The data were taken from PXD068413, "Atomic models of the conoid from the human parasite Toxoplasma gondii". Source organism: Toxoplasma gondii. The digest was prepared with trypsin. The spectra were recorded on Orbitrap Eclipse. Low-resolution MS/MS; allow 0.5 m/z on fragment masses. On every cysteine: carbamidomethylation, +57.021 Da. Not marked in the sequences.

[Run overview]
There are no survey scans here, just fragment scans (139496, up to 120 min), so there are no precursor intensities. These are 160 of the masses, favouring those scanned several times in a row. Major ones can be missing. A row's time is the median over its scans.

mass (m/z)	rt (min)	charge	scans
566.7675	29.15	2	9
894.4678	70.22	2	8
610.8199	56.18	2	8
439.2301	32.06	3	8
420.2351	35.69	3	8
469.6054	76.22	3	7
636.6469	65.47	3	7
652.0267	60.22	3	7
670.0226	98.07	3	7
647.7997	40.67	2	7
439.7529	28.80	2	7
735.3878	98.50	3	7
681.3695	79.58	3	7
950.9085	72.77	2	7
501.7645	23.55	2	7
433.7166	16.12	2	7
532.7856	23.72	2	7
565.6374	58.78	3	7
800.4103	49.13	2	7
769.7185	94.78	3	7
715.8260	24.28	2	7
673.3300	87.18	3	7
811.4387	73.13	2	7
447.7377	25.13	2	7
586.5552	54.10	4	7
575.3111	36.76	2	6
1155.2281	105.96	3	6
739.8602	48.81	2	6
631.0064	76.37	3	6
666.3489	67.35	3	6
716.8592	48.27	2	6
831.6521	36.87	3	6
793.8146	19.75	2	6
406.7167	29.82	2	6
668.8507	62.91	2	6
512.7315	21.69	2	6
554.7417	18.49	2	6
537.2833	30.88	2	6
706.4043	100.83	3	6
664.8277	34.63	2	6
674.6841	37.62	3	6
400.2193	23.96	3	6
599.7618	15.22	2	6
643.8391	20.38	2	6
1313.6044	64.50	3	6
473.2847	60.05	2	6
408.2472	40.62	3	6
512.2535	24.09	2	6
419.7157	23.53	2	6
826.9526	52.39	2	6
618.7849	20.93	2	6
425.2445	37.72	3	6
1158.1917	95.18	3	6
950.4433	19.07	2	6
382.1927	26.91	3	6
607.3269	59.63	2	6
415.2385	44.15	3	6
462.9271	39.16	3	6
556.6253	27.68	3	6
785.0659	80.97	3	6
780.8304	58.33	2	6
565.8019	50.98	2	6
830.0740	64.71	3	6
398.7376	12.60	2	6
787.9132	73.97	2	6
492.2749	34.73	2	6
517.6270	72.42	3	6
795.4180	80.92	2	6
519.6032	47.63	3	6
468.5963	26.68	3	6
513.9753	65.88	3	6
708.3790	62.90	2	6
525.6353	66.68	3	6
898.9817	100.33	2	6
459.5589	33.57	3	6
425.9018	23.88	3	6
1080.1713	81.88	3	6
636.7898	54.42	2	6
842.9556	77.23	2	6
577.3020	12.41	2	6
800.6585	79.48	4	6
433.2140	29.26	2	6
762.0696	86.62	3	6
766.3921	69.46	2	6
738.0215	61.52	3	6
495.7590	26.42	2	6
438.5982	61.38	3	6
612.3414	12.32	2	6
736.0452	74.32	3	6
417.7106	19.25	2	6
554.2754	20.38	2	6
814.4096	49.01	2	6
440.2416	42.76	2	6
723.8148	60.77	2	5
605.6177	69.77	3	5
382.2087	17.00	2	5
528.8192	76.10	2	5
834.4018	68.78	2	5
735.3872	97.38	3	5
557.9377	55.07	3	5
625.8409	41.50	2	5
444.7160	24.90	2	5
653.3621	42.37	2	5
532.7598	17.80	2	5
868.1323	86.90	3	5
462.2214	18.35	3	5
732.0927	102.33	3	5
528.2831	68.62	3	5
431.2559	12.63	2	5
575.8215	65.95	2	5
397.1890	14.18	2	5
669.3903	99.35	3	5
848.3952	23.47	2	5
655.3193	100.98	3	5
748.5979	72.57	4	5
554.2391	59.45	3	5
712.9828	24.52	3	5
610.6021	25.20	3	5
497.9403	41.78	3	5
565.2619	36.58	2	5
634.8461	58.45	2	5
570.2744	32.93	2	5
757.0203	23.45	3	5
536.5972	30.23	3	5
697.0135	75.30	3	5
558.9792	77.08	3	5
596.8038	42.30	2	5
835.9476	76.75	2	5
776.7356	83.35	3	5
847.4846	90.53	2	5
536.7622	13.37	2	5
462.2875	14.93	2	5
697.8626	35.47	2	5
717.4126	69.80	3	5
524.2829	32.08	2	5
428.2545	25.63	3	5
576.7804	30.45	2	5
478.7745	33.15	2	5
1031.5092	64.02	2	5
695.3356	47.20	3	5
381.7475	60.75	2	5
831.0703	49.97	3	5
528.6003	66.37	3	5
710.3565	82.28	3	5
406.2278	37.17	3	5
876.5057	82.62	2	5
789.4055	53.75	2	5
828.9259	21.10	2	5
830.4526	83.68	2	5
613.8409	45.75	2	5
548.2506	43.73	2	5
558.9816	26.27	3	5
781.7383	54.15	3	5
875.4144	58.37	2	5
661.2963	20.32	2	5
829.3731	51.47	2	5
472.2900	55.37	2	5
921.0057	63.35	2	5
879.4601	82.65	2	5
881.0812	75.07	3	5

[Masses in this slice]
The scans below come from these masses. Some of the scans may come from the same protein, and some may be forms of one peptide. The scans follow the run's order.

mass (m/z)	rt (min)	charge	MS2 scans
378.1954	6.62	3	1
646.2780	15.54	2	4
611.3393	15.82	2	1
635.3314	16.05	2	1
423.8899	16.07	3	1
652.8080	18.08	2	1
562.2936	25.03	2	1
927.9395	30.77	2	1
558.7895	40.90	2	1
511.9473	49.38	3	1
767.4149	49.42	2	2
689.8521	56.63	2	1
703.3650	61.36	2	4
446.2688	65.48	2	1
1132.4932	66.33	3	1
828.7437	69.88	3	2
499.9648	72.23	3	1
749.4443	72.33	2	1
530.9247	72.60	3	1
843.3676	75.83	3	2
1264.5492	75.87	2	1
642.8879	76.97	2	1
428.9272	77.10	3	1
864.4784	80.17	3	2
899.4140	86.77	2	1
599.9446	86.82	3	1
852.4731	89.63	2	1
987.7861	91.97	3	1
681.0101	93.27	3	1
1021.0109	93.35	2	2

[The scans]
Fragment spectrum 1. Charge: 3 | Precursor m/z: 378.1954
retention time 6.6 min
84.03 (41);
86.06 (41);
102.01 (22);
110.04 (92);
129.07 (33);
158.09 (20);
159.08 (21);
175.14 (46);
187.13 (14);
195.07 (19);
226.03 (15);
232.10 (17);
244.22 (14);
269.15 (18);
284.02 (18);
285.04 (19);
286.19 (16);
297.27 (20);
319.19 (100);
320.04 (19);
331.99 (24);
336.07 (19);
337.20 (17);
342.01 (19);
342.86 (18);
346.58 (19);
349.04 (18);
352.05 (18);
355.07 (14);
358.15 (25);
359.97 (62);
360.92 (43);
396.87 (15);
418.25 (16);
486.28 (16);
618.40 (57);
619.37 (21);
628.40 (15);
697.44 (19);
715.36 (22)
Annotation: y1 +R at 175.14, y2 +G at 232.10, y3 +S at 319.19, y4 +V at 418.25, b6 at 628.40, b7 +S at 715.36, b7++ at 358.15, y1-NH3 at 158.09, b2-NH3 at 269.15, a1 at 102.01, a4 at 486.28
Likeliest peptide: ERVEGGSVSGR, probability 99%
Protein: CLU central domain-containing protein (TGME49_298010, S8FEI7)

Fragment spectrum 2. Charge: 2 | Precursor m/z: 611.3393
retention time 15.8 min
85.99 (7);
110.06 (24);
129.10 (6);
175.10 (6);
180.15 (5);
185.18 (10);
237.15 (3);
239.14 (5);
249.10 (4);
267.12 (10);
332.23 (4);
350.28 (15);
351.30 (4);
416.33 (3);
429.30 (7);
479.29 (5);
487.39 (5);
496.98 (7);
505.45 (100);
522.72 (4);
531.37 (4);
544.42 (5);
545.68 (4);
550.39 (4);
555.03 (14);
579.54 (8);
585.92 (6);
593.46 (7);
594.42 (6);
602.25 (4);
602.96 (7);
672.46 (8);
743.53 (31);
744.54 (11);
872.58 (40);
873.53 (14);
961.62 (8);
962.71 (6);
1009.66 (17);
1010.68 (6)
Annotation: y1 +R at 175.10, y3 +LQ at 416.33, y4 +Q at 544.42, y5 +Q at 672.46, y6 +A at 743.53, y7 +E at 872.58, y8 +H at 1009.66, y8++ at 505.45, y9++ +V at 555.03, b3 +LVH at 350.28, b4 +E at 479.29, b5 +A at 550.39, b3-H2O at 332.23, a2 at 185.18, imm. H at 110.06, b3 isotope at 351.30, y6 isotope at 744.54, y7 isotope at 873.53, y8 isotope at 1010.68
Likeliest peptide: LVHEAQQLQR, probability 99%
Protein: CLU central domain-containing protein (TGME49_298010, S8FEI7)

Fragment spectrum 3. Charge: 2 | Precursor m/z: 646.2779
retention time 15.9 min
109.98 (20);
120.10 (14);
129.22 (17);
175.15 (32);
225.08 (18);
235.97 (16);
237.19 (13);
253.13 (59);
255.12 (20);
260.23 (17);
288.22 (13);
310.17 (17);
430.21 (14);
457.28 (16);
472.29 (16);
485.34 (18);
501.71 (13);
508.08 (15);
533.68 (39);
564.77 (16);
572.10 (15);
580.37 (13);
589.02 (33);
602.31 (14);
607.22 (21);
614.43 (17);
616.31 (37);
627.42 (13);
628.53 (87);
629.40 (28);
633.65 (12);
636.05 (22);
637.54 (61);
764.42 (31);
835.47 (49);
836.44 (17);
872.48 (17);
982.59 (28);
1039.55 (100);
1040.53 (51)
Annotation: y1 +R at 175.15, y7 at 764.42, y8 +A at 835.47, y9 +F at 982.59, y10 +G at 1039.55, y11++ +H at 589.02, b2 +DH at 253.13, b3 +G at 310.17, b4 +F at 457.28, a2 at 225.08, parent-H2O++ at 637.54, imm. F at 120.10, y8 isotope at 836.44, y10 isotope at 1040.53
Likeliest peptide: DHGFAGCTAEAR, probability 99%
Protein: CLU central domain-containing protein (TGME49_298010, S8FEI7)

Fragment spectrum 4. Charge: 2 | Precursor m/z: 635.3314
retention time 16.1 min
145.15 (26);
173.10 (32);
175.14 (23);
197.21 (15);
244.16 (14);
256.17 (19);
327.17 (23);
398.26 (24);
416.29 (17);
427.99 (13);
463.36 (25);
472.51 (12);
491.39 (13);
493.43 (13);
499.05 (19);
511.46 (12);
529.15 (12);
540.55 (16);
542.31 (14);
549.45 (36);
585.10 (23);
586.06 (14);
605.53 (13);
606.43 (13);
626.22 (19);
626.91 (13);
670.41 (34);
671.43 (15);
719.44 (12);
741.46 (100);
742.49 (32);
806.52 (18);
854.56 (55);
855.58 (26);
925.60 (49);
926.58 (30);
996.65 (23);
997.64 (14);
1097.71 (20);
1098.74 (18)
Annotation: y1 +R at 175.14, y4 +ETH at 542.31, y5 +Q at 670.41, y6 +A at 741.46, y7 +L at 854.56, y7++ at 427.99, y8 +A at 925.60, y8++ at 463.36, y9 +A at 996.65, y9++ at 499.05, y10 +T at 1097.71, y10++ at 549.45, y11++ +A at 585.10, b2 +TA at 173.10, b5 +TAA at 416.29, y10-H2O++ at 540.55, b3-H2O at 256.17, b4-H2O at 327.17, b5-H2O at 398.26, b6-H2O at 511.46, a2 at 145.15, parent-H2O++ at 626.22, y5 isotope at 671.43, y6 isotope at 742.49, y7 isotope at 855.58, y8 isotope at 926.58, y9 isotope at 997.64
Likeliest peptide: TATAALAQETHR, probability 99%
Protein: Triosephosphate isomerase (TPI-II, A0A125YP67)

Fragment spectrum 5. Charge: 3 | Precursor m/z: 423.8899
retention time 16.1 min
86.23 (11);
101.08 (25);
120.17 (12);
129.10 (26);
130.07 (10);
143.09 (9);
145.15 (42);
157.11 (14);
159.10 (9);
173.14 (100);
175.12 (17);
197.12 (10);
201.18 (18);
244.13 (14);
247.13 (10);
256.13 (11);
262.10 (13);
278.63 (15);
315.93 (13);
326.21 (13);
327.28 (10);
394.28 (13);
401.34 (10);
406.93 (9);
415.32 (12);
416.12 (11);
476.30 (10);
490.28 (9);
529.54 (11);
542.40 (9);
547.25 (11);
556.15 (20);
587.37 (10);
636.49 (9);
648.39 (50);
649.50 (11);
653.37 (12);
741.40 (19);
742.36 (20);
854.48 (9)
Same neutral mass as scan 4, at another charge and at about the same time. Recurring here: that scan's b2, y1, y4, y6 and y7.
Annotation: y1 +R at 175.12, y4 +ETH at 542.40, y6 +AQ at 741.40, y7 +L at 854.48, b2 +TA at 173.14, y5-NH3 at 653.37, a2 at 145.15, b3-H2O or b6-H2O++ at 256.13, imm. L/I at 86.23
Likeliest peptide: TATAALAQETHR, probability 90%
Protein: Triosephosphate isomerase (TPI-II, A0A125YP67)

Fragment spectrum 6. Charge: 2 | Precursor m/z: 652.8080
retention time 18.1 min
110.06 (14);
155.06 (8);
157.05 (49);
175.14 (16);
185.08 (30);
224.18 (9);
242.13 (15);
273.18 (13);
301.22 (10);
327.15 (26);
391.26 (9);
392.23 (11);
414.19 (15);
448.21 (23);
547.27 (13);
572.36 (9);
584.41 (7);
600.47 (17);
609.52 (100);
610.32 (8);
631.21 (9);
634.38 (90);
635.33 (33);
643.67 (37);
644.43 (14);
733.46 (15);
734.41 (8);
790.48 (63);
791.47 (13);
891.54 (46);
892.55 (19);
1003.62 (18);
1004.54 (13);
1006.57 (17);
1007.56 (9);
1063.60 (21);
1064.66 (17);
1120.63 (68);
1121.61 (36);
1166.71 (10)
Annotation: y1 +R at 175.14, y3 +SE at 391.26, y4 +G at 448.21, y5 +V at 547.27, y6 +S at 634.38, y7 +V at 733.46, y8 +G at 790.48, y9 +T at 891.54, y10 +D at 1006.57, y11 +G at 1063.60, y12 +G at 1120.63, y13++ +P at 609.52, b2 +SP at 185.08, b3 +G at 242.13, b5 +GD at 414.19, b7 +TG at 572.36, y13-H2O++ at 600.47, b3-H2O at 224.18, a2 or y1-H2O at 157.05, parent-H2O++ at 643.67, y6 isotope at 635.33, y7 isotope at 734.41, y8 isotope at 791.47, y9 isotope at 892.55, y10 isotope at 1007.56, y11 isotope at 1064.66, y12 isotope at 1121.61
Likeliest peptide: SPGGDTGVSVGSER, probability 99%
Protein: CLU central domain-containing protein (TGME49_298010, S8FEI7)

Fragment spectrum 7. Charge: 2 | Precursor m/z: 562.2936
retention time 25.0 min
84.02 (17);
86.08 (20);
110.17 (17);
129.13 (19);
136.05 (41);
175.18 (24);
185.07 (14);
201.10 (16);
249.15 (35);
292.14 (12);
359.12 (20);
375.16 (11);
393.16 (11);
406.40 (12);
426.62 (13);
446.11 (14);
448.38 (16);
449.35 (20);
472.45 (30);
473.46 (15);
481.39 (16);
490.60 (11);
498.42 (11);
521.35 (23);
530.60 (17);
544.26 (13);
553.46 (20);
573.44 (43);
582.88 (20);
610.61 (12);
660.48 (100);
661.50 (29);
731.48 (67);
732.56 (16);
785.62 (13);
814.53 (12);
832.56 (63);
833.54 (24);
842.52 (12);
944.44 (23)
Annotation: y1 +R at 175.18, y4 +LAL at 472.45, y5 +T at 573.44, y6 +S at 660.48, y7 +A at 731.48, y8 +T at 832.56, y9++ +M[Oxidation] at 490.60, b3 +GSM[Oxidation] at 292.14, b4 +T at 393.16, y8-H2O at 814.53, b4-H2O at 375.16, parent-H2O++ at 553.46, imm. L/I at 86.08, y6 isotope at 661.50, y7 isotope at 732.56, y8 isotope at 833.54
Likeliest peptide: GSM[Oxidation]TASTLALR, probability 99%
Protein: CLU central domain-containing protein (TGME49_298010, S8FEI7)

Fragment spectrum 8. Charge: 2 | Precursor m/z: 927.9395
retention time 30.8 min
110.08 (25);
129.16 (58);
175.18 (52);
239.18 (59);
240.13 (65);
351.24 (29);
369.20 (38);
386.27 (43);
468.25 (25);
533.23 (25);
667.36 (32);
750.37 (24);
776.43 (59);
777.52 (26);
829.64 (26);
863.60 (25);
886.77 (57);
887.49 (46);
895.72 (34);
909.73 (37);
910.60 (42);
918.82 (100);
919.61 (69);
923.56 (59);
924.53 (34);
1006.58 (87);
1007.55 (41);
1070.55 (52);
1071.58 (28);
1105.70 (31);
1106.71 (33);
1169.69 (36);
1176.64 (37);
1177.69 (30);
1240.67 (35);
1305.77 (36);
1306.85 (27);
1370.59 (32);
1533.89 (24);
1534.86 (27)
Annotation: y1 +R at 175.18, y5 at 533.23, y8 +GGE at 776.43, y9 +F at 923.56, y10 +M[Oxidation] at 1070.55, y11 +V at 1169.69, y12 +A at 1240.67, y16++ at 863.60, b3 +QKE at 386.27, b2-H2O at 239.18, b2-NH3 at 240.13, b3-NH3 at 369.20, b4-NH3 at 468.25, b6-H2O at 667.36, parent-H2O++ at 918.82, y8 isotope at 777.52, y9 isotope at 924.53, y10 isotope at 1071.58
Likeliest peptide: QKEVEAVM[Oxidation]FGGESEAAR picked at isotope +1, probability 99%
Protein: CLU central domain-containing protein (TGME49_298010, S8FEI7)

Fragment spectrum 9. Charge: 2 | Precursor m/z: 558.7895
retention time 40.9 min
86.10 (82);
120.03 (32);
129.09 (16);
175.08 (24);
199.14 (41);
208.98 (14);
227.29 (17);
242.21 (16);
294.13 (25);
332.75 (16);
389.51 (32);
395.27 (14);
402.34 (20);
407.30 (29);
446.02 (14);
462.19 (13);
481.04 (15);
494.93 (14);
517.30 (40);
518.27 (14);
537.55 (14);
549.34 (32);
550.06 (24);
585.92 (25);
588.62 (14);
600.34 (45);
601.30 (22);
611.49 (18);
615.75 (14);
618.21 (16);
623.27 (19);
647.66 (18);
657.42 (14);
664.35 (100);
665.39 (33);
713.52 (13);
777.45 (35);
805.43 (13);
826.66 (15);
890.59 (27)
Annotation: y1 +R at 175.08, y3 +IN at 402.34, y4 +D at 517.30, y5 +M[Oxidation] at 664.35, y5++ at 332.75, y6 +I at 777.45, y6++ at 389.51, y7 +L at 890.59, y7++ at 446.02, b2 +EP at 227.29, b5 +LIM[Oxidation] at 600.34, a2 at 199.14, parent-H2O++ at 549.34, imm. L/I at 86.10, y4 isotope at 518.27, b5 isotope at 601.30, y5 isotope at 665.39
Likeliest peptide: EPLIM[Oxidation]DINR, probability 99%
Protein: CLU central domain-containing protein (TGME49_298010, S8FEI7)

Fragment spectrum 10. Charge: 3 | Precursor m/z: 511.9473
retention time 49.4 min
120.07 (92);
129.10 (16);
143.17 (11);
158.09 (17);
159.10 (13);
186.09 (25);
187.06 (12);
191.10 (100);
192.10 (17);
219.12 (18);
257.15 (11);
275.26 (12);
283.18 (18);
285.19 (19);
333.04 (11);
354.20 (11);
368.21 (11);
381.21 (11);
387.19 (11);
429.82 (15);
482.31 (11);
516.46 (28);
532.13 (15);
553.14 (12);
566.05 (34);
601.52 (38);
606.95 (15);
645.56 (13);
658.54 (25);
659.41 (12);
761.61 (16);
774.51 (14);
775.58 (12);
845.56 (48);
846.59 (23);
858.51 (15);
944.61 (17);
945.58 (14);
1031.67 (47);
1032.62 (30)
Annotation: y2 +KK at 275.26, y5 +LEQ at 645.56, y6 +E at 774.51, y7 +A at 845.56, y8 +V at 944.61, y9 +S at 1031.67, y9++ at 516.46, y10++ +V at 566.05, y11++ +A at 601.52, y12++ +N at 658.54, b2 +AF at 219.12, b4-NH3 at 387.19, a2 at 191.10, imm. F at 120.07, y7 isotope at 846.59, y9 isotope at 1032.62
Likeliest peptide: AFNAVSVAELEQKK, probability 99%
Protein: CLU central domain-containing protein (TGME49_298010, S8FEI7)

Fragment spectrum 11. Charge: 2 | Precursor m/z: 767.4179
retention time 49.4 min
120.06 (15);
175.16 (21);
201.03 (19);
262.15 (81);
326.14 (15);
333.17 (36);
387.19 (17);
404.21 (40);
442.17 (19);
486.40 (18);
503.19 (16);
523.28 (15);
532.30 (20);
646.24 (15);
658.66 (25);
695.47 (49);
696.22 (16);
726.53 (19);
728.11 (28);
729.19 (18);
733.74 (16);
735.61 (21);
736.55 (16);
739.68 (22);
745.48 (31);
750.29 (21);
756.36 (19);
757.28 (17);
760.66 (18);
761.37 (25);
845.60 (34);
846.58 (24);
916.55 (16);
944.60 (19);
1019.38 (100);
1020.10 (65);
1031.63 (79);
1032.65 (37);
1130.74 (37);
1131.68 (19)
Same neutral mass as scan 10, at another charge and at about the same time. The peaks in common include that scan's y7, y8, y9 and y12++.
Annotation: y4 at 532.30, y7 +AEL at 845.60, y8 +V at 944.60, y9 +S at 1031.63, y10 +V at 1130.74, y12++ +NA at 658.66, b3 +AFN at 333.17, b4 +A at 404.21, b5 +V at 503.19, b2-H2O at 201.03, b4-NH3 at 387.19, b5-NH3 at 486.40, imm. F at 120.06, y7 isotope at 846.58, y9 isotope at 1032.65
Likeliest peptide: AFNAVSVAELEQKK, probability 99%
Protein: CLU central domain-containing protein (TGME49_298010, S8FEI7)

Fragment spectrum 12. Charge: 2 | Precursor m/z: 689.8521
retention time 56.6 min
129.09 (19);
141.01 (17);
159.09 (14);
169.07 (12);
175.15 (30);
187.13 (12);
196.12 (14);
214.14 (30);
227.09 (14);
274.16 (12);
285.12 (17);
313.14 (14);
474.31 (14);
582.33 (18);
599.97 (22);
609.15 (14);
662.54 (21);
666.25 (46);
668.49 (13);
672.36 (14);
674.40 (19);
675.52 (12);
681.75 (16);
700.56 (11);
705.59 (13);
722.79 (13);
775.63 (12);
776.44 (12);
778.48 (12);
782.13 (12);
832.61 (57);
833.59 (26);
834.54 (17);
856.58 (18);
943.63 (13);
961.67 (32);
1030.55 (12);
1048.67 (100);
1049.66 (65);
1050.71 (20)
Annotation: y1 +R at 175.15, y3 +WL at 474.31, y5 +SI at 674.40, y6 +T at 775.63, y7 +G at 832.61, y8 +E at 961.67, y9 +S at 1048.67, y8-H2O at 943.63, y9-H2O at 1030.55, b3-H2O at 214.14, b4-H2O at 313.14, parent-NH3++ at 681.75, imm. W at 159.09, y7 isotope at 833.59, y9 isotope at 1049.66
Likeliest peptide: GSSVSEGTSIWLR, probability 99%
Protein: CLU central domain-containing protein (TGME49_298010, S8FEI7)

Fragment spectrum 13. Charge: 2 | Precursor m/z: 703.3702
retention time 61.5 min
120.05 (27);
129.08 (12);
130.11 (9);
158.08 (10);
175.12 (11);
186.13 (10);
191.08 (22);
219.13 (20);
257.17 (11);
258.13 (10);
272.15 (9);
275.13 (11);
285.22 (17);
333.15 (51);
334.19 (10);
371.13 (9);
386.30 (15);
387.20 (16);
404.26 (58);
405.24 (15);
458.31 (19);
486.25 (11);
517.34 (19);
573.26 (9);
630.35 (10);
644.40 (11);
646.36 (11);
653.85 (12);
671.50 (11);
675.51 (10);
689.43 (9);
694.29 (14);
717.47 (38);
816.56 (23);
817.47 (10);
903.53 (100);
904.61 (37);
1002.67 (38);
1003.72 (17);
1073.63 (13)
Against scan 10, this peptide measures about 128.09 Da lighter. Shared peaks include scan 10's b2. Moved by the same mass: scan 10's y5 to 517.34 (y4 here), y6 to 646.36 (y5 here), y7 to 717.47 (y6 here), y8 to 816.56 (y7 here), y9 to 903.53 (y8 here).
Annotation: y2 +QK at 275.13, y4 +LE at 517.34, y5 +E at 646.36, y6 +A at 717.47, y7 +V at 816.56, y8 +S at 903.53, y9 +V at 1002.67, y10 +A at 1073.63, b2 +AF at 219.13, b3 +N at 333.15, b7 at 689.43, y1-H2O at 129.08, y2-H2O at 257.17, b5-NH3 at 486.25, b6-NH3 at 573.26, a2 at 191.08, b4-H2O or y3-H2O at 386.30, b4-NH3 or y3-NH3 at 387.20, y3 or b4 at 404.26, parent-H2O++ at 694.29, imm. F at 120.05, y7 isotope at 817.47, y8 isotope at 904.61, y9 isotope at 1003.72
Likeliest peptide: AFNAVSVAELEQK, probability 99%
Protein: CLU central domain-containing protein (TGME49_298010, S8FEI7)

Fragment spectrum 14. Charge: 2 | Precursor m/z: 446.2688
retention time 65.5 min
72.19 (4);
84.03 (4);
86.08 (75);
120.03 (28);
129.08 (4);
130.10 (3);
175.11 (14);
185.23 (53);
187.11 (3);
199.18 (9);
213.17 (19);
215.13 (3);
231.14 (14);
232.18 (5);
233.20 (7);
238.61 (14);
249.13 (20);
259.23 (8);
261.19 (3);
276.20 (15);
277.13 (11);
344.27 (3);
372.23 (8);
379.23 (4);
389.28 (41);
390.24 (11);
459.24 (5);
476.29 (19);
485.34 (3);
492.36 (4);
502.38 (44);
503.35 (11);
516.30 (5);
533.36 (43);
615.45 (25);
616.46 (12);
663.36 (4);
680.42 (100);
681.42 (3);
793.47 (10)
Annotation: y1 +R at 175.11, y2 +T at 276.20, y3 +L at 389.28, y4 +L at 502.38, y5 +L at 615.45, b2 +EF at 277.13, b3 +L at 390.24, b4 +L at 503.35, a2 at 249.13, b2-H2O or y2-NH3 at 259.23, imm. L/I at 86.08, imm. F at 120.03
Likeliest peptide: EFLLLTR, probability 99%
Protein: a variant or close relative of CLU central domain-containing protein (TGME49_298010, S8FEI7)

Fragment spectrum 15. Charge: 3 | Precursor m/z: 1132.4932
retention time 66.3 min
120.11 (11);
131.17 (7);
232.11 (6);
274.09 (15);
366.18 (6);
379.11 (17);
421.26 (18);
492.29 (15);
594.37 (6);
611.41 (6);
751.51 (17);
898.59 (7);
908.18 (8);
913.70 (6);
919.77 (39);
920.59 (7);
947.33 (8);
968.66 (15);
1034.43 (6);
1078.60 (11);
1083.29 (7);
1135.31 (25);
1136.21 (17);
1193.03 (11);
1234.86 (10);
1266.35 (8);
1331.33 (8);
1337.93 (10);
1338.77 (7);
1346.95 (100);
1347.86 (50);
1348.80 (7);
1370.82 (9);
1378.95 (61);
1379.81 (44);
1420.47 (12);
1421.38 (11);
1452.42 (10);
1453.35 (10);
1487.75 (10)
Annotation: y2 +GR at 232.11, y18++ at 1034.43, y20++ +NS at 1135.31, y22++ +M[Oxidation]D at 1266.35, y24++ +PQ at 1378.95, y24+++ at 919.77, y25++ +F at 1452.42, y25+++ at 968.66, y26++ +A at 1487.75, b2 +LC at 274.09, b3 +F at 421.26, b4 +A at 492.29, a5 at 611.41, imm. F at 120.11
Likeliest peptide: LCFAFPQM[Oxidation]DNSSTEEEEQRQPSGYVSEGR picked at isotope +1, probability 85%
Protein: CLU central domain-containing protein (TGME49_298010, S8FEI7)

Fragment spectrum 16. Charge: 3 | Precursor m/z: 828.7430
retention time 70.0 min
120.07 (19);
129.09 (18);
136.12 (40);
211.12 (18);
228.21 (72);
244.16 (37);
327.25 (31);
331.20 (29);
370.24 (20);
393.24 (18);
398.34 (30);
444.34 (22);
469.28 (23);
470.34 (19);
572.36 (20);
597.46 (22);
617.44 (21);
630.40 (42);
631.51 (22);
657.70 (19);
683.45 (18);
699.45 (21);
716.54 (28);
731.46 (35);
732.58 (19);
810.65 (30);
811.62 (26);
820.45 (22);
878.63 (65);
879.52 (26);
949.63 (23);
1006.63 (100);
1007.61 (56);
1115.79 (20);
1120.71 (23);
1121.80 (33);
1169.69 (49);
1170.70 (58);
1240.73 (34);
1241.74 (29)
Annotation: y2 +PK at 244.16, y3 +S at 331.20, y4 +L at 444.34, y6 +GE at 630.40, y7 +T at 731.46, y8 +F at 878.63, y9 +A at 949.63, y10 +G at 1006.63, y11 +Y at 1169.69, y12 +A at 1240.73, b2 +VQ at 228.21, b3 +V at 327.25, b4 +A at 398.34, b5 +A at 469.28, b6 +Q at 597.46, b13++ at 657.70, b22++ at 1120.71, y1-H2O at 129.09, b2-NH3 at 211.12, a4 at 370.24, imm. F at 120.07, imm. Y at 136.12, y6 isotope at 631.51, y7 isotope at 732.58, y8 isotope at 879.52, y10 isotope at 1007.61, y12 isotope at 1241.74
Likeliest peptide: VQVAAQDSSTQQAYGAFTGELSPK picked at isotope +1, probability 99%
Protein: Triosephosphate isomerase (TPI-II, A0A125YP67)

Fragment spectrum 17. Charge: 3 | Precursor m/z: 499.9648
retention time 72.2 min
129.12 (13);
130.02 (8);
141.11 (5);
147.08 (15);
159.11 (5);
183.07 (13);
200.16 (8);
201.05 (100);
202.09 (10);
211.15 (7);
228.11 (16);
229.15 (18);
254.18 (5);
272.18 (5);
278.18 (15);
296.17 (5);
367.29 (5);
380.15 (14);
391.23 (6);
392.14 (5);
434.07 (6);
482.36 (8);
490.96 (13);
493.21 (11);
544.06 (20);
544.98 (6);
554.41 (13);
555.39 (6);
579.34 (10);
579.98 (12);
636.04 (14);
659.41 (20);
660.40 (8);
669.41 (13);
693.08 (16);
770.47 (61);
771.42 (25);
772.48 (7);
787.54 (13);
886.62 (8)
Annotation: y1 +K at 147.08, y3 +TW at 434.07, y5 +PQ at 659.41, y6 +K at 787.54, y7 +V at 886.62, y9++ +SL at 544.06, y10++ +A at 579.34, y11++ +L at 636.04, y12++ +N at 693.08, b2 +LN at 228.11, y1-H2O at 129.12, y6-NH3 at 770.47, b2-NH3 at 211.15, b5-NH3 at 482.36, a2 at 200.16, imm. W at 159.11, y5 isotope at 660.40, y6-NH3 isotope at 771.42
Likeliest peptide: LNLASLVKPQTWK, probability 99%
Protein: CLU central domain-containing protein (TGME49_298010, S8FEI7)

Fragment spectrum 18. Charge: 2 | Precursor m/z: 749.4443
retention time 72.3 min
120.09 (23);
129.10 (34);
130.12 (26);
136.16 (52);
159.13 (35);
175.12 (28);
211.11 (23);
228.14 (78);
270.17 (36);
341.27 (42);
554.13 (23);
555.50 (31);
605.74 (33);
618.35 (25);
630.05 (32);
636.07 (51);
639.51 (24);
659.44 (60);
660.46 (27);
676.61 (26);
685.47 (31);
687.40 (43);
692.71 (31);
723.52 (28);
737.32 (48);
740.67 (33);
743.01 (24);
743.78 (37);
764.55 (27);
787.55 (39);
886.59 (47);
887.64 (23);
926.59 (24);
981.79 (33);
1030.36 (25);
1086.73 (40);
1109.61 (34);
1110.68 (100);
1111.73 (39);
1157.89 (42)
The same neutral mass as scan 17, at another charge and at about the same time. Recurring here: scan 17's b2, y5, y6, y7 and y11++.
Annotation: y5 at 659.44, y6 +K at 787.55, y7 +V at 886.59, y9 +SL at 1086.73, y10 +A at 1157.89, y11++ +L at 636.07, b2 +LN at 228.14, b3 +L at 341.27, b12++ at 676.61, y1-H2O at 129.10, b2-NH3 at 211.11, parent-H2O++ at 740.67, imm. W at 159.13, y5 isotope at 660.46, y7 isotope at 887.64
Likeliest peptide: LNLASLVKPQTWK, probability 99%
Protein: CLU central domain-containing protein (TGME49_298010, S8FEI7)

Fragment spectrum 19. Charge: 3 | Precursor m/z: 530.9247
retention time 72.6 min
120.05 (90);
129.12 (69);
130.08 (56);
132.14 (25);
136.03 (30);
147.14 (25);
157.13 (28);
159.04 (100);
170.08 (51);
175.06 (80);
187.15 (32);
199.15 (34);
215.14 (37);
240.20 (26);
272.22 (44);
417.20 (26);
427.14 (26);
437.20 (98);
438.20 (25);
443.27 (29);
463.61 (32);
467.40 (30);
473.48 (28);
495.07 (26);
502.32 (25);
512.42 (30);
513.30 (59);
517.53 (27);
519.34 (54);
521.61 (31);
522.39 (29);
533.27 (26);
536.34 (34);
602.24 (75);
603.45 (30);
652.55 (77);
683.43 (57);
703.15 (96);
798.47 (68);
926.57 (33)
Annotation: y1 +R at 175.06, y3 +FD at 437.20, y5 +FV at 683.43, y6 +D at 798.47, y7 +K at 926.57, y9++ +FE at 602.24, y10++ +T at 652.55, y11++ +T at 703.15, y1-H2O at 157.13, y4 or b4 at 536.34, imm. F at 120.05, imm. W at 159.04, y3 isotope at 438.20
Likeliest peptide: WTTFEKDFVFDR, probability 99%
Protein: CLU central domain-containing protein (TGME49_298010, S8FEI7)

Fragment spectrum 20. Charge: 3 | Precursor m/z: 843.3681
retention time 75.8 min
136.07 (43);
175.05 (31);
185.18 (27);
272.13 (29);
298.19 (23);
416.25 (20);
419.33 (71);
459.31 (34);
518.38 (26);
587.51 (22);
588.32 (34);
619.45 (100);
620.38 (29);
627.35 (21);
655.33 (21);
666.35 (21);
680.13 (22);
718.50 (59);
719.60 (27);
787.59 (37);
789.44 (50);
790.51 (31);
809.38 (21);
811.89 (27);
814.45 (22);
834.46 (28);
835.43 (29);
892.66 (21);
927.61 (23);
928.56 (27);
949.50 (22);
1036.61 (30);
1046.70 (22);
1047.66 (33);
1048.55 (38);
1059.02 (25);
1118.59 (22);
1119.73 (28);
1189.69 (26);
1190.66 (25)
Annotation: y1 +R at 175.05, y2 +P at 272.13, y3 +F at 419.33, y4 +V at 518.38, y5 +T at 619.45, y6 +V at 718.50, y7 +A at 789.44, y8 +C at 949.50, y9 +S at 1036.61, b2 +AL at 185.18, b19-H2O++ at 1046.70, y5 isotope at 620.38, y6 isotope at 719.60
Likeliest peptide: ALNEEFDEGNDEESCAVTVFPR, probability 99%
Protein: CLU central domain-containing protein (TGME49_298010, S8FEI7)

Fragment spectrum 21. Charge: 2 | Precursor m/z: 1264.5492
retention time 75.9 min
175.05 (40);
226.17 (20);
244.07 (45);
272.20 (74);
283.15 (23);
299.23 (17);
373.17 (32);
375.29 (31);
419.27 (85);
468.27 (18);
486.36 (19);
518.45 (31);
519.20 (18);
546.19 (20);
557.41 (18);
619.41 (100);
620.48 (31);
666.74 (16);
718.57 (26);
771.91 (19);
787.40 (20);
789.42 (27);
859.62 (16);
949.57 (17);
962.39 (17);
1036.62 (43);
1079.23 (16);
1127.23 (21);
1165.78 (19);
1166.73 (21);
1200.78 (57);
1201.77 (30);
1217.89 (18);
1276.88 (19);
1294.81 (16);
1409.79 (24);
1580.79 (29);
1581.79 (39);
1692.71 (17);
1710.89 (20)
The same neutral mass as scan 20, at another charge and at about the same time. The peaks in common include that scan's y2, y3, y4, y5, y6, y7, y8 and y9.
Annotation: y1 +R at 175.05, y2 +P at 272.20, y3 +F at 419.27, y4 +V at 518.45, y5 +T at 619.41, y6 +V at 718.57, y7 +A at 789.42, y8 +C at 949.57, y9 +S at 1036.62, y10 +E at 1165.78, y11 +E at 1294.81, y12 +D at 1409.79, y14 +GN at 1580.79, b3 +ALN at 299.23, b5 +EE at 557.41, y15-NH3 at 1692.71, y5 isotope at 620.48
Likeliest peptide: ALNEEFDEGNDEESCAVTVFPR, probability 99%
Protein: CLU central domain-containing protein (TGME49_298010, S8FEI7)

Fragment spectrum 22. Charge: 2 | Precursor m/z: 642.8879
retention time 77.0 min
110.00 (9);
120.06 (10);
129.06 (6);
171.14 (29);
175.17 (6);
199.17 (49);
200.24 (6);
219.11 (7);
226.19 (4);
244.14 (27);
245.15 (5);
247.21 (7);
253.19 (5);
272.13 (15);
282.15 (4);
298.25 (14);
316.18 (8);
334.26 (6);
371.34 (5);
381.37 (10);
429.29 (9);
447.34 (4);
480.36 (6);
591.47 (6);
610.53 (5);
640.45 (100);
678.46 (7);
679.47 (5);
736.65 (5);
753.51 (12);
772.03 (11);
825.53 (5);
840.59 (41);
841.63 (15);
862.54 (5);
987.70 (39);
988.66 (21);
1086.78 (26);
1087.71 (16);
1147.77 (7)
Annotation: y1 +R at 175.17, y2 +P at 272.13, y3 +V at 371.34, y6 +PAT at 640.45, y7 +L at 753.51, y8 +S at 840.59, y9 +F at 987.70, y10 +V at 1086.78, b2 +VV at 199.17, b3 +V at 298.25, a2 at 171.14, imm. F at 120.06, y8 isotope at 841.63, y9 isotope at 988.66, y10 isotope at 1087.71
Likeliest peptide: VVVFSLPATVPR, probability 99%
Protein: CLU central domain-containing protein (TGME49_298010, S8FEI7)

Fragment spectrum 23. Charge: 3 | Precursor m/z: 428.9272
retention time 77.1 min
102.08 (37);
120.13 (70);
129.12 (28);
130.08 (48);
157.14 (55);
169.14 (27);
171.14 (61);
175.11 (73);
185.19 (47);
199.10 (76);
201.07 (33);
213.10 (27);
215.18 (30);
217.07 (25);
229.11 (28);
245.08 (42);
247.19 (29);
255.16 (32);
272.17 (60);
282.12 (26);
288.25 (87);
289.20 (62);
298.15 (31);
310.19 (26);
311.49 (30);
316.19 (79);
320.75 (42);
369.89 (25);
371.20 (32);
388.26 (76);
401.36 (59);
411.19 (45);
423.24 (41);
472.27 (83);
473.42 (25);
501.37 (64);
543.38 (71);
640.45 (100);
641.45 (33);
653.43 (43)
Same neutral mass as scan 22, at another charge and at about the same time. Recurring here: scan 22's b2, b3, y1, y2, y3 and y6.
Annotation: y1 +R at 175.11, y2 +P at 272.17, y3 +V at 371.20, y4 +T at 472.27, y5 +A at 543.38, y6 +P at 640.45, y6++ at 320.75, b2 +VV at 199.10, b3 +V at 298.15, y1-H2O at 157.14, a2 at 171.14, parent-H2O+++ at 423.24, imm. F at 120.13, y4 isotope at 473.42, y6 isotope at 641.45
Likeliest peptide: VVVFSLPATVPR, probability 99%
Protein: CLU central domain-containing protein (TGME49_298010, S8FEI7)

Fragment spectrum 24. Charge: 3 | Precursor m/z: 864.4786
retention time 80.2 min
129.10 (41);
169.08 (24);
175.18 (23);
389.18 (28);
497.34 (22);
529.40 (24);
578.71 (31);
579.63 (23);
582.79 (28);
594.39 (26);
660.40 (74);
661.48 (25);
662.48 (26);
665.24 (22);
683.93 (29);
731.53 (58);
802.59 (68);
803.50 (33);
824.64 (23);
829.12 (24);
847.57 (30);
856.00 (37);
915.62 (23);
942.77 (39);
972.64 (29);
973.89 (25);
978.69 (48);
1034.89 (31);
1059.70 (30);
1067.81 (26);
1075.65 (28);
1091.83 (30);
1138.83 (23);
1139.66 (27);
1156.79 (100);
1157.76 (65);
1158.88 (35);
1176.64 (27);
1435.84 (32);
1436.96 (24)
Annotation: y1 +R at 175.18, y6 at 660.40, y7 +A at 731.53, y8 +A at 802.59, y9 +L at 915.62, y10 +G at 972.64, y11 +S at 1059.70, y12 +P at 1156.79, b5 at 529.40, b11++ at 582.79, b14 +AAE at 1435.84, y12-H2O at 1138.83, y12-NH3 at 1139.66, y22++ or b10 at 1067.81, y6 isotope at 661.48, y8 isotope at 803.50, y12 isotope at 1157.76, b14 isotope at 1436.96
Likeliest peptide: SEQLALKPLSPAAEPSGLAAPAAFVR, probability 90%
Protein: Triosephosphate isomerase (TPI-II, A0A125YP67)

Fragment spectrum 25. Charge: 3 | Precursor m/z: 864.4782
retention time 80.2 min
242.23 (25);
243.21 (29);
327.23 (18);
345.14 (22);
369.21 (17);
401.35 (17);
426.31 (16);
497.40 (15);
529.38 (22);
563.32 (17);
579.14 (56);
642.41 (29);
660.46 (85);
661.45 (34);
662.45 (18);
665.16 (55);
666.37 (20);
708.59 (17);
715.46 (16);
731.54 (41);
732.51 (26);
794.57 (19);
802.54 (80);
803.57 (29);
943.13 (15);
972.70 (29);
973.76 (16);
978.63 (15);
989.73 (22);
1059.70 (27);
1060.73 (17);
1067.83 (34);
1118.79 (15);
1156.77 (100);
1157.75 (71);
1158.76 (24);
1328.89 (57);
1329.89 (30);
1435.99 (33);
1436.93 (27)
Same precursor as scan 24 and at about the same time. Shared peaks include that scan's b5, b14, y6, y7, y8, y10, y11 and y12.
Annotation: y5 at 563.32, y6 +P at 660.46, y7 +A at 731.54, y8 +A at 802.54, y10 +GL at 972.70, y11 +S at 1059.70, y12 +P at 1156.77, y12++ at 579.14, y22++ at 1067.83, b3 +SEQ at 345.14, b5 +LA at 529.38, b6 +L at 642.41, b14 at 1435.99, b3-H2O at 327.23, y6 isotope at 661.45, y7 isotope at 732.51, y8 isotope at 803.57, y10 isotope at 973.76, y11 isotope at 1060.73, y12 isotope at 1157.75, b14 isotope at 1436.93
Likeliest peptide: SEQLALKPLSPAAEPSGLAAPAAFVR, probability 90%
Protein: Triosephosphate isomerase (TPI-II, A0A125YP67)

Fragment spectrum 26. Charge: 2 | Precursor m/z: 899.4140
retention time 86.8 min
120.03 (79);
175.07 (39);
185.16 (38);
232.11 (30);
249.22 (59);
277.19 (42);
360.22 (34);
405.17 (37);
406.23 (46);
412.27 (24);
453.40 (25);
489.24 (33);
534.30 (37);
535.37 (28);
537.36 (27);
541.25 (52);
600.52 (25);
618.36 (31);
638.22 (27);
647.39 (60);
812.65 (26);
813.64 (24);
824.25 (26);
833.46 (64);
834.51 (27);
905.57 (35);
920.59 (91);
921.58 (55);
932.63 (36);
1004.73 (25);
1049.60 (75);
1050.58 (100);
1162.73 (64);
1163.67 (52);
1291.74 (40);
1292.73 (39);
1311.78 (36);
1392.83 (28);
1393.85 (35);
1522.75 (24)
Annotation: y1 +R at 175.07, y3 +TE at 405.17, y4 +E at 534.30, y5 +L at 647.39, y6 +W at 833.46, y7 +S at 920.59, y8 +E at 1049.60, y9 +L at 1162.73, y10 +E at 1291.74, y11 +T at 1392.83, b2 +FE at 277.19, b3 +E at 406.23, b11 at 1393.85, b4-H2O at 489.24, b5-H2O at 618.36, a2 at 249.22, y6 isotope at 834.51, y7 isotope at 921.58, y9 isotope at 1163.67, y10 isotope at 1292.73
Likeliest peptide: FEETELESWLETER, probability 99%
Protein: CLU central domain-containing protein (TGME49_298010, S8FEI7)

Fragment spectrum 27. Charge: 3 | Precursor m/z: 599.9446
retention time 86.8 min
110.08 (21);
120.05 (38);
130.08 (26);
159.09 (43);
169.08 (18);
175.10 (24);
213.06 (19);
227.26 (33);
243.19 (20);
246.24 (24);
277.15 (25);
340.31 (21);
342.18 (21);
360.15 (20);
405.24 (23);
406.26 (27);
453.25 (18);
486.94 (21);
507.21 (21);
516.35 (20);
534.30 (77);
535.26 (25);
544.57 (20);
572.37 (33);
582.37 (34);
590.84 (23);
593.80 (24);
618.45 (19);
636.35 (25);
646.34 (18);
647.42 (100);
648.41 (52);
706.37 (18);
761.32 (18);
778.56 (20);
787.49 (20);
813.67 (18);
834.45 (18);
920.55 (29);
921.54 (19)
The same neutral mass as scan 26, at another charge and at about the same time. Shared peaks include scan 26's b2, b3, y1, y3, y4, y5 and y7.
Annotation: y1 +R at 175.10, y3 +TE at 405.24, y4 +E at 534.30, y5 +L at 647.42, y7 +SW at 920.55, y10++ +ELE at 646.34, y12++ +ET at 761.32, b2 +FE at 277.15, b3 +E at 406.26, b4 +T at 507.21, b5 +E at 636.35, y8-H2O++ or y4-H2O at 516.35, imm. F at 120.05, imm. W at 159.09, y4 isotope at 535.26, y5 isotope at 648.41, y7 isotope at 921.54
Likeliest peptide: FEETELESWLETER, probability 99%
Protein: CLU central domain-containing protein (TGME49_298010, S8FEI7)

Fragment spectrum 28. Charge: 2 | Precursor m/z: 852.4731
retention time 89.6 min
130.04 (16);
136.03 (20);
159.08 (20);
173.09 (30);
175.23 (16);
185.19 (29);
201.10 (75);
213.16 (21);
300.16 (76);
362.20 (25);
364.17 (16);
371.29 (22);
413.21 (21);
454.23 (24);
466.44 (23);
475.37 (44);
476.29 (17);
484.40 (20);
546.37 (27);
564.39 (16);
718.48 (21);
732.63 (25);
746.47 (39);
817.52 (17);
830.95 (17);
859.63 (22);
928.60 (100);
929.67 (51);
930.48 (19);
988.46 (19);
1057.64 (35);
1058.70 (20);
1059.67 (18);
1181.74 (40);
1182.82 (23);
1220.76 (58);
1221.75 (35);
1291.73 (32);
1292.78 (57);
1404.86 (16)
Annotation: y4 at 362.20, y5 +I at 475.37, y6 +A at 546.37, y7 +W at 732.63, y9 +PV at 928.60, y10 +E at 1057.64, y11 +Y at 1220.76, y12 +A at 1291.73, y13 +I at 1404.86, b2 +SI at 201.10, b3 +V at 300.16, b4 +I at 413.21, b5 +A at 484.40, y1-NH3 at 130.04, b5-H2O at 466.44, a2 at 173.09, imm. Y at 136.03, imm. W at 159.08, y5 isotope at 476.29, y9 isotope at 929.67, y10 isotope at 1058.70, y11 isotope at 1221.75
Likeliest peptide: SIVIAYEPVWAIGTGK, probability 99%
Protein: Triosephosphate isomerase (TPI-II, A0A125YP67)

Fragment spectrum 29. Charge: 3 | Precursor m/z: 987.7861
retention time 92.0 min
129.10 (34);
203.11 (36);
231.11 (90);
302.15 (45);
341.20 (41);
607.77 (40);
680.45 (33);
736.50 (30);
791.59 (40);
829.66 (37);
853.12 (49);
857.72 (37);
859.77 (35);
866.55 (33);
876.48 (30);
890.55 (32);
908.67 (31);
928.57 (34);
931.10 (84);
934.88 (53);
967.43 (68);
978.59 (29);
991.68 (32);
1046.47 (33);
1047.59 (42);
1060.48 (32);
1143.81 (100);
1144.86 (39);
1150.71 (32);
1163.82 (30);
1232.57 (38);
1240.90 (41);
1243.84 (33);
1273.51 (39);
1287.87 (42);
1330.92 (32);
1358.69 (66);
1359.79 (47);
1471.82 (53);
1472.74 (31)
Annotation: y7 at 791.59, y8 +H at 928.57, y12 at 1358.69, y13 +L at 1471.82, y13++ at 736.50, y17++ at 934.88, y21++ at 1163.82, y22++ +C at 1243.84, y22+++ at 829.66, y24++ +SS at 1330.92, b2 +TE at 231.11, b3 +A at 302.15, b21++ at 1143.81, a2 at 203.11, y12 isotope at 1359.79, y13 isotope at 1472.74
Likeliest peptide: TEASSCGCQLAILVLGDEEHDIEEASK, probability 90%
Protein: CLU central domain-containing protein (TGME49_298010, S8FEI7)

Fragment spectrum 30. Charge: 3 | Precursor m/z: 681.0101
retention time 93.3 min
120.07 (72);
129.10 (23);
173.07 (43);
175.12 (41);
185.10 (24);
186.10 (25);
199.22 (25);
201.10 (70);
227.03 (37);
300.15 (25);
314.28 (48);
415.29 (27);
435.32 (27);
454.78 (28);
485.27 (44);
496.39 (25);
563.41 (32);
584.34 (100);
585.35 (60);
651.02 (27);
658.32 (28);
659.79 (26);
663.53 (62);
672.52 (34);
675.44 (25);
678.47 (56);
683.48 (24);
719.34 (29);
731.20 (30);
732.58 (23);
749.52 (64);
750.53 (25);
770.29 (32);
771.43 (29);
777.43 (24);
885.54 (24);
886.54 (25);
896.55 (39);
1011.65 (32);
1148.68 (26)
Annotation: y1 +R at 175.12, y3 +FY at 485.27, y4 +V at 584.34, y5 +V at 683.48, y6 +S at 770.29, y7 +D at 885.54, b2 +TV at 201.10, b3 +L at 314.28, b5-H2O at 496.39, b9-H2O++ at 454.78, a2 at 173.07, imm. F at 120.07
Likeliest peptide: TVLLSLDPSDDDSVVFYR, probability 90%
Protein: CLU central domain-containing protein (TGME49_298010, S8FEI7)

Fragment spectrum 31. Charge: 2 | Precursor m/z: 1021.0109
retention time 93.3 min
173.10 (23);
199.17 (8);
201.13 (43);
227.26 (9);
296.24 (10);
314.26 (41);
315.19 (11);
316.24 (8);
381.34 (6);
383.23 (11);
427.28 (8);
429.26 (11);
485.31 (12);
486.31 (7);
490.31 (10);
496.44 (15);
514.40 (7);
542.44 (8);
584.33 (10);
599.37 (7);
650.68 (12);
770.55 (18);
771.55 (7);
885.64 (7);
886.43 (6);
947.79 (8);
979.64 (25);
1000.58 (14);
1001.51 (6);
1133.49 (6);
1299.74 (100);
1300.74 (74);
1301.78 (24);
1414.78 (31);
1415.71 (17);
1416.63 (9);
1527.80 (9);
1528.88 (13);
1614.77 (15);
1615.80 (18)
The same neutral mass as scan 30, in a different charge state and at about the same time. Recurring here: that scan's b2, b3, y3, y4, y6 and y7.
Annotation: y3 +FYR at 485.31, y4 +V at 584.33, y6 +SV at 770.55, y7 +D at 885.64, y8 +D at 1000.58, y11 +PSD at 1299.74, y11++ at 650.68, y12 +D at 1414.78, y13 +L at 1527.80, y14 +S at 1614.77, b2 +TV at 201.13, b3 +L at 314.26, b4 +L at 427.28, b5 +S at 514.40, b3-H2O at 296.24, b5-H2O at 496.44, a2 at 173.10, a6 at 599.37, a15 at 1528.88, y6 isotope at 771.55, y8 isotope at 1001.51, y11 isotope at 1300.74, y12 isotope at 1415.71, y14 isotope at 1615.80
Likeliest peptide: TVLLSLDPSDDDSVVFYR, probability 99%
Protein: CLU central domain-containing protein (TGME49_298010, S8FEI7)

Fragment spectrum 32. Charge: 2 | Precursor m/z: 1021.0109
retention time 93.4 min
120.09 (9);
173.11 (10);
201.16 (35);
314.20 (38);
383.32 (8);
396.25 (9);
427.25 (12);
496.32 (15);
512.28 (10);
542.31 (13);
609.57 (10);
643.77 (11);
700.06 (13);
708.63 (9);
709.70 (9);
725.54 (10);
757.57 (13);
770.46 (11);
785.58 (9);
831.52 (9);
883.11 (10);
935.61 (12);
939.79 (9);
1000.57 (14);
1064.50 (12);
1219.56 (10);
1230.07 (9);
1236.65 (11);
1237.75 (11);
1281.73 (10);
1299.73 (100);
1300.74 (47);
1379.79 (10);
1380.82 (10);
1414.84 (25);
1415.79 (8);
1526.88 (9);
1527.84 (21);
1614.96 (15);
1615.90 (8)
Same precursor as scan 31 and at about the same time. Shared peaks include scan 31's b3, b4, y6, y8, y11, y12, y13 and y14.
Annotation: y6 at 770.46, y8 +DD at 1000.57, y11 +PSD at 1299.73, y12 +D at 1414.84, y13 +L at 1527.84, y14 +S at 1614.96, b2 +TV at 201.16, b3 +L at 314.20, b4 +L at 427.25, y11-H2O at 1281.73, b5-H2O at 496.32, b6-H2O at 609.57, a2 at 173.11, imm. F at 120.09, y11 isotope at 1300.74, y12 isotope at 1415.79, y14 isotope at 1615.90
Likeliest peptide: TVLLSLDPSDDDSVVFYR, probability 90%
Protein: CLU central domain-containing protein (TGME49_298010, S8FEI7)

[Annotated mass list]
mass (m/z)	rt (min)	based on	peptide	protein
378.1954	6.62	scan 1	ERVEGGSVSGR	CLU central domain-containing protein (S8FEI7)
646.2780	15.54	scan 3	DHGFAGCTAEAR	CLU central domain-containing protein (S8FEI7)
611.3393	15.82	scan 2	LVHEAQQLQR	CLU central domain-containing protein (S8FEI7)
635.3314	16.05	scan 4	TATAALAQETHR	TPI-II
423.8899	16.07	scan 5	TATAALAQETHR	TPI-II
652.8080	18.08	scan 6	SPGGDTGVSVGSER	CLU central domain-containing protein (S8FEI7)
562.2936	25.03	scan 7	GSM[Oxidation]TASTLALR	CLU central domain-containing protein (S8FEI7)
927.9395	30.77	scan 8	QKEVEAVM[Oxidation]FGGESEAAR picked at isotope +1	CLU central domain-containing protein (S8FEI7)
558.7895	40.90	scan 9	EPLIM[Oxidation]DINR	CLU central domain-containing protein (S8FEI7)
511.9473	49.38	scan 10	AFNAVSVAELEQKK	CLU central domain-containing protein (S8FEI7)
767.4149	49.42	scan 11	AFNAVSVAELEQKK	CLU central domain-containing protein (S8FEI7)
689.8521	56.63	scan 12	GSSVSEGTSIWLR	CLU central domain-containing protein (S8FEI7)
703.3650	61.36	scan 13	AFNAVSVAELEQK	CLU central domain-containing protein (S8FEI7)
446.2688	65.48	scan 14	EFLLLTR	a variant or close relative of CLU central domain-containing protein (S8FEI7)
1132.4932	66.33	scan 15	LCFAFPQM[Oxidation]DNSSTEEEEQRQPSGYVSEGR picked at isotope +1	CLU central domain-containing protein (S8FEI7)
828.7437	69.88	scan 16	VQVAAQDSSTQQAYGAFTGELSPK picked at isotope +1	TPI-II
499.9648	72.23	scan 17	LNLASLVKPQTWK	CLU central domain-containing protein (S8FEI7)
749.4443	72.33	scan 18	LNLASLVKPQTWK	CLU central domain-containing protein (S8FEI7)
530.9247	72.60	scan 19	WTTFEKDFVFDR	CLU central domain-containing protein (S8FEI7)
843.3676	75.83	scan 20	ALNEEFDEGNDEESCAVTVFPR	CLU central domain-containing protein (S8FEI7)
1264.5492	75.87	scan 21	ALNEEFDEGNDEESCAVTVFPR	CLU central domain-containing protein (S8FEI7)
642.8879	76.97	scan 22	VVVFSLPATVPR	CLU central domain-containing protein (S8FEI7)
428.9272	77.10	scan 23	VVVFSLPATVPR	CLU central domain-containing protein (S8FEI7)
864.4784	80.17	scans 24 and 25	SEQLALKPLSPAAEPSGLAAPAAFVR	TPI-II
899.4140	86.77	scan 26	FEETELESWLETER	CLU central domain-containing protein (S8FEI7)
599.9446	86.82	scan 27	FEETELESWLETER	CLU central domain-containing protein (S8FEI7)
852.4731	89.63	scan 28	SIVIAYEPVWAIGTGK	TPI-II
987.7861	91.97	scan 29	TEASSCGCQLAILVLGDEEHDIEEASK	CLU central domain-containing protein (S8FEI7)
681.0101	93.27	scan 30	TVLLSLDPSDDDSVVFYR	CLU central domain-containing protein (S8FEI7)
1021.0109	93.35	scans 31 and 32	TVLLSLDPSDDDSVVFYR	CLU central domain-containing protein (S8FEI7)

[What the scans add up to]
- Scans 1, 2, 3, 6, 7, 8, 9, 10, 11, 12, 13, 14, 15, 17, 18, 19, 20, 21, 22, 23, 26, 27, 29, 30, 31 and 32: 19 peptides of CLU central domain-containing protein (TGME49_298010, S8FEI7) or of its close relatives.
- Scans 4, 5, 16, 24, 25 and 28: 4 peptides of Triosephosphate isomerase (TPI-II, A0A125YP67). These scans cover residues 59-84, 175-198 and 283-310 of its 375 residues.